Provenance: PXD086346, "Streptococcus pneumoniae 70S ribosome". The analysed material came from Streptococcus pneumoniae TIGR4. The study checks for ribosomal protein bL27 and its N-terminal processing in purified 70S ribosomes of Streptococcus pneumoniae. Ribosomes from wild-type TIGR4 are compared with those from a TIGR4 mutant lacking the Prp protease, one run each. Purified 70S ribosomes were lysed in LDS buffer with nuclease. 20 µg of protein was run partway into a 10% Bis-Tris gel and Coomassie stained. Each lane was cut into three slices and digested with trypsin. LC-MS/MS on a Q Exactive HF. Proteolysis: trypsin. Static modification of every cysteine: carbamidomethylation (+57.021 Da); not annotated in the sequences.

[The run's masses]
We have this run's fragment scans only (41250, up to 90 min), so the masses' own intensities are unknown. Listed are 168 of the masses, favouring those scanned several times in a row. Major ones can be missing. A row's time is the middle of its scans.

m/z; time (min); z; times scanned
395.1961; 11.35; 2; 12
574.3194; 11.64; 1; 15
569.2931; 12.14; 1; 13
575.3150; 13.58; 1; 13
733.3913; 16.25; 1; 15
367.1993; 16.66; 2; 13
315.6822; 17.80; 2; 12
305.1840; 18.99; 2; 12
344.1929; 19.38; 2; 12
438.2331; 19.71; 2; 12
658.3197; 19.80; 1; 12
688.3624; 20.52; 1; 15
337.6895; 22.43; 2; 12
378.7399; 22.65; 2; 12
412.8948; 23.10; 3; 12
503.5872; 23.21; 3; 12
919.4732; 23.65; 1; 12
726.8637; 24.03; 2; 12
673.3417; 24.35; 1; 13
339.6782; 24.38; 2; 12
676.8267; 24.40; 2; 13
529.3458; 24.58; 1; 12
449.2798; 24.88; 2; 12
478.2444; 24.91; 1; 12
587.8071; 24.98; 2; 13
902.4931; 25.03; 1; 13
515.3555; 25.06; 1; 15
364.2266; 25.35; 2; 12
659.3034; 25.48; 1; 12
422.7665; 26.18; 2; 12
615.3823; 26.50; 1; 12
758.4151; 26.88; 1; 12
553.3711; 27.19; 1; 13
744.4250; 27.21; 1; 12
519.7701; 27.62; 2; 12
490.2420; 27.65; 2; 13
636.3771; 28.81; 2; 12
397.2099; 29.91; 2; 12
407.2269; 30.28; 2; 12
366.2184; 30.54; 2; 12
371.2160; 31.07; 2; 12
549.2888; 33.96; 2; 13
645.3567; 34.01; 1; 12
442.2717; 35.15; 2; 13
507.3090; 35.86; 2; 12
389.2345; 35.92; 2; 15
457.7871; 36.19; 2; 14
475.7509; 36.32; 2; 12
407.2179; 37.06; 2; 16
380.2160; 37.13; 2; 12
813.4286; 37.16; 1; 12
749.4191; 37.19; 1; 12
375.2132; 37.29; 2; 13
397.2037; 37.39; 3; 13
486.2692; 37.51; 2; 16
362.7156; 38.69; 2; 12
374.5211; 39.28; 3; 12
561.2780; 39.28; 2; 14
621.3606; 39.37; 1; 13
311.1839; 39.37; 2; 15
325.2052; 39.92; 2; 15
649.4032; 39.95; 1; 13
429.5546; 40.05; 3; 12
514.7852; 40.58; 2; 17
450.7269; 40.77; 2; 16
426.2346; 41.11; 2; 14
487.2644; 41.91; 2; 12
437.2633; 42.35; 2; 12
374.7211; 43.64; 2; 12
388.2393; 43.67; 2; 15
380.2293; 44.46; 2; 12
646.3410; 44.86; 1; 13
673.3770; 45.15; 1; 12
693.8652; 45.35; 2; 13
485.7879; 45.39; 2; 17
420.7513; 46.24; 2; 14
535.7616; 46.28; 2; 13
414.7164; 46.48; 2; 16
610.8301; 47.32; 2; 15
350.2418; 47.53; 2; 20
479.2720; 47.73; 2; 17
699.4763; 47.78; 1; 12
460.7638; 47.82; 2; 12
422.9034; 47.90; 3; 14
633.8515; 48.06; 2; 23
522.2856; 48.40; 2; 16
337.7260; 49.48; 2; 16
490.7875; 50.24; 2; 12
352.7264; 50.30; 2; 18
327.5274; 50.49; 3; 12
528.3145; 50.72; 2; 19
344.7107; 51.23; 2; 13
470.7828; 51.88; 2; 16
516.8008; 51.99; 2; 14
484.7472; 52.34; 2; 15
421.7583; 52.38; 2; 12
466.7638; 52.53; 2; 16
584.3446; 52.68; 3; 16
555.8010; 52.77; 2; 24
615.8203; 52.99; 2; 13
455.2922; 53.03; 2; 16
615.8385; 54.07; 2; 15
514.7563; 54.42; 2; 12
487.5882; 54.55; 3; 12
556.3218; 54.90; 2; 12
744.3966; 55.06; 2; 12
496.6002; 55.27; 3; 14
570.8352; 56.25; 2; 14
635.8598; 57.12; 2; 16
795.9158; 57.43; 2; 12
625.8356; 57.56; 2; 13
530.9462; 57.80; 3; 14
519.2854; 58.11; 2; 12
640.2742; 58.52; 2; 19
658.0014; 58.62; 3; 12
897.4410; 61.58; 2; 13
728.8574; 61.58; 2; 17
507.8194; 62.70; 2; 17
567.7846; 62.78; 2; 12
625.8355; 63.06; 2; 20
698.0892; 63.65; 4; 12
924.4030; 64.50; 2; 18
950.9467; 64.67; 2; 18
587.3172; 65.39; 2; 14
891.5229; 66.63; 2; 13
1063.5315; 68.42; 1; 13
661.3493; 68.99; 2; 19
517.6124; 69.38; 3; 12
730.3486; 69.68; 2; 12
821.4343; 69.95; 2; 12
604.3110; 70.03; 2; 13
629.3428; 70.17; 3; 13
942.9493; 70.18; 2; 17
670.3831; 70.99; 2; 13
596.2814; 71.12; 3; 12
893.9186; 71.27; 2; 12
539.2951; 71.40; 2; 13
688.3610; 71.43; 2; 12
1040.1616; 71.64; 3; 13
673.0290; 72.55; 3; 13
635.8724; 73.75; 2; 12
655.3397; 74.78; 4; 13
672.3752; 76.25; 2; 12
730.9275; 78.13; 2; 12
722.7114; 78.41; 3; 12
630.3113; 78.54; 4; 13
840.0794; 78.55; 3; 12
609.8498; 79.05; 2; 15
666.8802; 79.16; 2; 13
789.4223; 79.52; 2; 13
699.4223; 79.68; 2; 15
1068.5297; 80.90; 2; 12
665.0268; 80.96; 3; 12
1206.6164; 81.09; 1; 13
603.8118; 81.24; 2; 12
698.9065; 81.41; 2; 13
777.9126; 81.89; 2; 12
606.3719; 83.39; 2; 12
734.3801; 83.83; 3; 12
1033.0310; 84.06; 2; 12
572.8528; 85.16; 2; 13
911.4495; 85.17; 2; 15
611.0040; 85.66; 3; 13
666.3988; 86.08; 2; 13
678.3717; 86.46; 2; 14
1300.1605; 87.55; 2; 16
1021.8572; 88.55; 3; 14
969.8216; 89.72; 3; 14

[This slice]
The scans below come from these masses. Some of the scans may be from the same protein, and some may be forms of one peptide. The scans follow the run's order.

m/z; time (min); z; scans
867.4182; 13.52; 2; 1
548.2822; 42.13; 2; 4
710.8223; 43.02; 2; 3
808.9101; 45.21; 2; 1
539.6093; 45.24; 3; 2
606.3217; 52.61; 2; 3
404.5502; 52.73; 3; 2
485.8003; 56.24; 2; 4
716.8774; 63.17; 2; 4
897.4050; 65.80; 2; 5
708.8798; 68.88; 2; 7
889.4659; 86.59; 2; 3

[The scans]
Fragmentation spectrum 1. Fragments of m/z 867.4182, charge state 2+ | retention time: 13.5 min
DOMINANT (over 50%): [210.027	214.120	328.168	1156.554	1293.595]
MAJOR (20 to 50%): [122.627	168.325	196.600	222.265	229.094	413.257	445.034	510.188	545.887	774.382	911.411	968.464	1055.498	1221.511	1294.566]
Peaks accounted for: 774.382 = y7; 968.464 = y9; 1055.498 = y10; 1156.554 = y11; 1293.595 = y12; 214.120 = b2; 328.168 = b3; 229.094 = internal-NN
Call: VNNIHTSGHGGQQEQK [90%]

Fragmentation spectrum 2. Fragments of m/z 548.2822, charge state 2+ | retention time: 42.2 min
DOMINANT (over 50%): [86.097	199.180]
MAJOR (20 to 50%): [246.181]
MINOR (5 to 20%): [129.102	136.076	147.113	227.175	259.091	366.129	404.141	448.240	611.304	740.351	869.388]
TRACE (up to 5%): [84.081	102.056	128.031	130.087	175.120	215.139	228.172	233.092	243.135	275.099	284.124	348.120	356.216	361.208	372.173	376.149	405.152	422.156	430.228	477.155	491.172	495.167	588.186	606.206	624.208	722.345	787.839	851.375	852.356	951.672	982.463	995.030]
Peaks accounted for: 147.113 = y1; 246.181 = y2; 361.208 = y3; 448.240 = y4; 611.304 = y5; 740.351 = y6; 869.388 = y7; 982.463 = y8; 227.175 = b2; 356.216 = b3; 129.102 = y1-H2O; 130.087 = y1-NH3; 228.172 = y2-H2O; 430.228 = y4-H2O; 851.375 = y7-H2O; 852.356 = y7-NH3; 199.180 = a2; 215.139 = internal-IE-CO; 243.135 = internal-IE; 259.091 = internal-EE; 348.120 = internal-YSD-H2O; 366.129 = internal-YSD; 422.156 = internal-EEY; 84.081 = immonium K-NH3; 86.097 = immonium L/I; 102.056 = immonium E; 136.076 = immonium Y
Call: IIEEYSDVK [99%]

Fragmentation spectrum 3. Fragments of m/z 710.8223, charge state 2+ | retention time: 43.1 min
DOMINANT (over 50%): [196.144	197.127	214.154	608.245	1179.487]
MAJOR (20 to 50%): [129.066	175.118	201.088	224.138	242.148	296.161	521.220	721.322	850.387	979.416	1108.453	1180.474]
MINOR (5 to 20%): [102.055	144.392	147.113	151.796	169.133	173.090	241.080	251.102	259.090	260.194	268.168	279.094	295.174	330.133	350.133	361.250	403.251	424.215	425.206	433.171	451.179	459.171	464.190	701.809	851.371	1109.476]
Peaks accounted for: 175.118 = y1; 464.190 = y3; 521.220 = y4; 608.245 = y5; 721.322 = y6; 850.387 = y7; 979.416 = y8; 1108.453 = y9; 1179.487 = y10; 242.148 = b2; 224.138 = b2-H2O; 295.174 = b3-H2O; 296.161 = b3-NH3; 424.215 = b4-H2O; 425.206 = b4-NH3; 214.154 = a2; 701.809 = p-H2O^2; 173.090 = internal-AE-CO; 201.088 = internal-AE; 241.080 = internal-EE-H2O; 259.090 = internal-EE; 459.171 = internal-AEEE; 102.055 = immonium E
Call: QIAEEELSGCER [99%]

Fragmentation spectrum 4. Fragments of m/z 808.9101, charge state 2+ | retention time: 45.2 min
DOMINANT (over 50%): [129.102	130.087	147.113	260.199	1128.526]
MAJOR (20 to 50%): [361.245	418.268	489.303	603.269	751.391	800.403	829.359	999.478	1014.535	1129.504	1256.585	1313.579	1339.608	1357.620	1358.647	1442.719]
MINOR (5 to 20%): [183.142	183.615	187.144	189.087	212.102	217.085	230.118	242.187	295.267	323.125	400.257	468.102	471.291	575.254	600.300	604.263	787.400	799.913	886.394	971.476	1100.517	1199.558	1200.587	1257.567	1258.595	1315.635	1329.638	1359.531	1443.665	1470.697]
Peaks accounted for: 147.113 = y1; 260.199 = y2; 361.245 = y3; 418.268 = y4; 489.303 = y5; 1014.535 = y10; 751.391 = y14^2; 217.085 = b2; 603.269 = b5; 829.359 = b7; 886.394 = b8; 999.478 = b9; 1128.526 = b10; 1199.558 = b11; 1256.585 = b12; 1357.620 = b13; 1470.697 = b14; 129.102 = y1-H2O; 130.087 = y1-NH3; 242.187 = y2-H2O; 400.257 = y4-H2O; 471.291 = y5-H2O; 1339.608 = b13-H2O; 189.087 = a2; 971.476 = a9; 1329.638 = a13; 1442.719 = a14; 799.913 = p-H2O^2; 800.403 = p-NH3^2
Call: DTTERPEGIEAGTLK [99%]

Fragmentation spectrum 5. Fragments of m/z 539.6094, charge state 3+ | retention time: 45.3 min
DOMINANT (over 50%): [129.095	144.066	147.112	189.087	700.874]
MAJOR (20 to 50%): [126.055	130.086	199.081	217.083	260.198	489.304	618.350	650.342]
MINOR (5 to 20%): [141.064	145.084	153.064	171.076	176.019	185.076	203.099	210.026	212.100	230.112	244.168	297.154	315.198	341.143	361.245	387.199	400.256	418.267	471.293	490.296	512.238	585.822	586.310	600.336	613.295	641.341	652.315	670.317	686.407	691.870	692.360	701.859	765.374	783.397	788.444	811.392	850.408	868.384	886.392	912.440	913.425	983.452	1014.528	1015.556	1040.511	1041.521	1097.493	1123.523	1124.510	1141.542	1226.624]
Same neutral mass as scan 4, at another charge and at about the same time. Recurring here: scan 4's b2, b8, y1, y2, y3, y4, y5 and y10.
Peaks accounted for: 147.112 = y1; 260.198 = y2; 361.245 = y3; 418.267 = y4; 489.304 = y5; 618.350 = y6; 788.444 = y8; 1014.528 = y10; 585.822 = y11^2; 650.342 = y12^2; 700.874 = y13^2; 217.083 = b2; 886.392 = b8; 130.086 = y1-NH3; 400.256 = y4-H2O; 471.293 = y5-H2O; 600.336 = y6-H2O; 641.341 = y12-H2O^2; 691.870 = y13-H2O^2; 692.360 = y13-NH3^2; 868.384 = b8-H2O; 670.317 = b13-H2O^2; 189.087 = a2; 230.112 = internal-AGT; 387.199 = internal-TER
Call: DTTERPEGIEAGTLK [99%]

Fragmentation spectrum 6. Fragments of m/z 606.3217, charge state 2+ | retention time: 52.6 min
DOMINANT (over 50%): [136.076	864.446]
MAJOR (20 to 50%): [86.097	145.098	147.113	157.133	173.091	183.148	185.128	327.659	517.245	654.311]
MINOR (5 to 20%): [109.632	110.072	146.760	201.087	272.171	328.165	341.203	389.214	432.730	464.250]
Peaks accounted for: 272.171 = y2; 517.245 = y4; 654.311 = y5; 327.659 = y5^2; 864.446 = y7; 432.730 = y7^2; 185.128 = b2; 157.133 = a2; 86.097 = immonium L/I; 110.072 = immonium H; 136.076 = immonium Y
Call: AIYPIHMNPR [99%]

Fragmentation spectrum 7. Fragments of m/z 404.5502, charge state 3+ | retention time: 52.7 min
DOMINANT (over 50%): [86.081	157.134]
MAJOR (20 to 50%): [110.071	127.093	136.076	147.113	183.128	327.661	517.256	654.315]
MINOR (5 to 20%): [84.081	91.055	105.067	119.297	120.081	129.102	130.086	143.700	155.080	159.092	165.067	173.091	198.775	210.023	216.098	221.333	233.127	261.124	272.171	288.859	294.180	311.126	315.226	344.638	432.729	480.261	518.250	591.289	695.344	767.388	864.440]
The same neutral mass as scan 6, at another charge and at about the same time. Recurring here: scan 6's y2, y4, y5, y5^2 and y7^2.
Peaks accounted for: 272.171 = y2; 517.256 = y4; 654.315 = y5; 327.661 = y5^2; 432.729 = y7^2; 157.134 = a2; 110.071 = immonium H; 136.076 = immonium Y
Call: AIYPIHMNPR [99%]

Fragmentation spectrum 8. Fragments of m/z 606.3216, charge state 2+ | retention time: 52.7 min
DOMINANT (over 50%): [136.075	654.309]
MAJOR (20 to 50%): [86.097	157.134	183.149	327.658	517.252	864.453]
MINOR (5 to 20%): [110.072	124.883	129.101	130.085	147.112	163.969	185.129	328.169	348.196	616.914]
The same neutral mass as scan 7, at another charge and at about the same time. Shared peaks include scan 7's y4, y5 and y5^2.
Peaks accounted for: 517.252 = y4; 654.309 = y5; 327.658 = y5^2; 864.453 = y7; 185.129 = b2; 348.196 = b3; 157.134 = a2; 86.097 = immonium L/I; 110.072 = immonium H; 136.075 = immonium Y
Call: AIYPIHMNPR [90%]

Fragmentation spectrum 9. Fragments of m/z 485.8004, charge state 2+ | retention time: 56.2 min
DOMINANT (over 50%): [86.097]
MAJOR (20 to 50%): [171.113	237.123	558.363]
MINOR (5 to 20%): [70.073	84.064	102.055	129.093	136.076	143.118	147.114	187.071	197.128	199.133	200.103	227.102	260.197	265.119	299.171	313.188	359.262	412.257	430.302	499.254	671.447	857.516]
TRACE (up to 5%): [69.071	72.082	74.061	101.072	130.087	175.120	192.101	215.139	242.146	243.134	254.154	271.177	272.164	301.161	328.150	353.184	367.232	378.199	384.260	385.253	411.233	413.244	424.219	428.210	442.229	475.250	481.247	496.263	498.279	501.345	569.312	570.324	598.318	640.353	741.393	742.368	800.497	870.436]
Peaks accounted for: 147.114 = y1; 260.197 = y2; 359.262 = y3; 430.302 = y4; 501.345 = y5; 558.363 = y6; 671.447 = y7; 800.497 = y8; 857.516 = y9; 171.113 = b2; 413.244 = b4; 130.087 = y1-NH3; 143.118 = a2; 272.164 = a3; 187.071 = internal-GE; 200.103 = internal-GAA; 215.139 = internal-EI-CO; 243.134 = internal-EI; 299.171 = internal-GAAV; 313.188 = internal-IGAA; 72.082 = immonium V; 86.097 = immonium L/I; 102.055 = immonium E
Call: IGEIGAAVLK [99%]

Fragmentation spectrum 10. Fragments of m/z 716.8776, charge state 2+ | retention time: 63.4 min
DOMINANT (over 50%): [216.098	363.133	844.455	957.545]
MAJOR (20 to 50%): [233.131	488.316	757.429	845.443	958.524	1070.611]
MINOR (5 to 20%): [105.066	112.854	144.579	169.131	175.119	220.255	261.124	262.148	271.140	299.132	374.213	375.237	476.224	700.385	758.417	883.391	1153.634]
Peaks accounted for: 175.119 = y1; 262.148 = y2; 375.237 = y3; 488.316 = y4; 700.385 = y6; 757.429 = y7; 844.455 = y8; 957.545 = y9; 1070.611 = y10; 216.098 = b2; 363.133 = b3; 476.224 = b4; 374.213 = internal-M(+15.99)IL
Call: SQM(+15.99)ILSGPDILSR [99%]

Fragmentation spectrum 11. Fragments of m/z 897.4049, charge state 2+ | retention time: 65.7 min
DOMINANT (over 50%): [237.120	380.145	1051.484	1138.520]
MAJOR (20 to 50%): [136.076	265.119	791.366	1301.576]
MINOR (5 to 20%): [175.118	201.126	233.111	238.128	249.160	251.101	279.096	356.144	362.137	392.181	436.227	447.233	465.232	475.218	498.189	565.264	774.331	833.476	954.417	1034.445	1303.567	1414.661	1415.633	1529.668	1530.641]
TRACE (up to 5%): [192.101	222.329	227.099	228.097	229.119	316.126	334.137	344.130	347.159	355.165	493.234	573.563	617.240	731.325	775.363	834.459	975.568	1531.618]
Peaks accounted for: 175.118 = y1; 436.227 = y3; 565.264 = y4; 791.366 = y6; 954.417 = y7; 1051.484 = y8; 1138.520 = y9; 1301.576 = y10; 1414.661 = y11; 1529.668 = y12; 265.119 = b2; 380.145 = b3; 493.234 = b4; 774.331 = y6-NH3; 1034.445 = y8-NH3; 362.137 = b3-H2O; 475.218 = b4-H2O; 237.120 = a2; 465.232 = a4; 229.119 = internal-DI; 251.101 = internal-YS; 279.096 = internal-YD; 356.144 = internal-PEE; 392.181 = internal-YDI; 136.076 = immonium Y
Call: TYDIYSPYPEEFNR [99%]

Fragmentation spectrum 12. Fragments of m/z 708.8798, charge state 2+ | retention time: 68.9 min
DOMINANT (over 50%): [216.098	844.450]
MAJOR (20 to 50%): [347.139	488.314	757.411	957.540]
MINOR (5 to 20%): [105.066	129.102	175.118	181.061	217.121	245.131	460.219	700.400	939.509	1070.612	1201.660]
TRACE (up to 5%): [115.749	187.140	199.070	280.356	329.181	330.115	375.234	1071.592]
Compared with scan 10, the neutral mass is about 16.00 Da lighter. The peaks in common include that scan's b2, y1, y3, y4, y6, y8, y9 and y10. Shifted by that mass: scan 10's b3 to 347.139, b4 to 460.219.
Peaks accounted for: 175.118 = y1; 375.234 = y3; 488.314 = y4; 700.400 = y6; 757.411 = y7; 844.450 = y8; 957.540 = y9; 1070.612 = y10; 1201.660 = y11; 216.098 = b2; 347.139 = b3; 460.219 = b4; 939.509 = y9-H2O; 199.070 = b2-NH3; 330.115 = b3-NH3; 245.131 = internal-MI
Call: SQMILSGPDILSR [99%]

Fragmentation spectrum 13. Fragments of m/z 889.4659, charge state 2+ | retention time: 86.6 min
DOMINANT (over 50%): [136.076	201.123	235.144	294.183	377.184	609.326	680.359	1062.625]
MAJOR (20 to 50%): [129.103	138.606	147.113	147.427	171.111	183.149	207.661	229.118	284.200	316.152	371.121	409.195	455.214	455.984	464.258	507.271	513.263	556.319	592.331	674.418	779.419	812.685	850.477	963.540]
Peaks accounted for: 147.113 = y1; 294.183 = y2; 609.326 = y5; 680.359 = y6; 779.419 = y7; 850.477 = y8; 963.540 = y9; 1062.625 = y10; 229.118 = b2; 316.152 = b3; 129.103 = y1-H2O; 201.123 = a2
Call: DLSEDGVVLAVATVDFK [99%]

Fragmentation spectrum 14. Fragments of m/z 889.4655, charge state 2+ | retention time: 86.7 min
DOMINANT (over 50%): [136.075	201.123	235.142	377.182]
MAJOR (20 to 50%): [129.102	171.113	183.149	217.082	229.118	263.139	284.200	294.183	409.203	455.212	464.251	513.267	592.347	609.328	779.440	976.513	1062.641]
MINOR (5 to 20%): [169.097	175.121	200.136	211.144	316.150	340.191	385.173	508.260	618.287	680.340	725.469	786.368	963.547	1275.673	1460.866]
The same precursor as scan 13 and at about the same time. The peaks in common include that scan's b2, b3, y2, y5, y9 and y10.
Peaks accounted for: 294.183 = y2; 409.203 = y3; 609.328 = y5; 779.440 = y7; 963.547 = y9; 1062.641 = y10; 229.118 = b2; 316.150 = b3; 129.102 = y1-H2O; 201.123 = a2; 284.200 = internal-VLA
Call: DLSEDGVVLAVATVDFK [99%]
Likely co-fragmented peptide: YVNLPLEDYVSVINAPTADKPYGK (3+), giving 263.139 = b2; 377.182 = b3; 464.251 = y4; 592.347 = y5; 976.513 = y9

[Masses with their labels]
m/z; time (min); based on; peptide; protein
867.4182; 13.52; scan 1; VNNIHTSGHGGQQEQK; rnj
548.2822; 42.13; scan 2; IIEEYSDVK; cps4I
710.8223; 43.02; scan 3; QIAEEELSGCER; cps4I
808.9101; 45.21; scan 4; DTTERPEGIEAGTLK; cps4I
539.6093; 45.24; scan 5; DTTERPEGIEAGTLK; cps4I
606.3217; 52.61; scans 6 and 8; AIYPIHMNPR; cps4I
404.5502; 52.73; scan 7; AIYPIHMNPR; cps4I
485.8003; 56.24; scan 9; IGEIGAAVLK; rnj
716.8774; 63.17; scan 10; SQM(+15.99)ILSGPDILSR; rnj
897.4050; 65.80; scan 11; TYDIYSPYPEEFNR; cps4I
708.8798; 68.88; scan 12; SQMILSGPDILSR; rnj
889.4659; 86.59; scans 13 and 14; DLSEDGVVLAVATVDFK; rnj

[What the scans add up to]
- Scans 1, 9, 10, 12, 13 and 14: 4 peptides of Ribonuclease J (rnj, A0A0H2UN05). These scans cover residues 361-376, 448-457 and 461-490 of its 559 residues.
- Scans 2, 3, 4, 5, 6, 7, 8 and 11: 5 peptides of UDP-N-acetylglucosamine 2-epimerase (non-hydrolyzing) (cps4I, A0A0H2UNF3). These scans cover residues 123-136, 224-242, 245-256 and 301-315 of its 365 residues.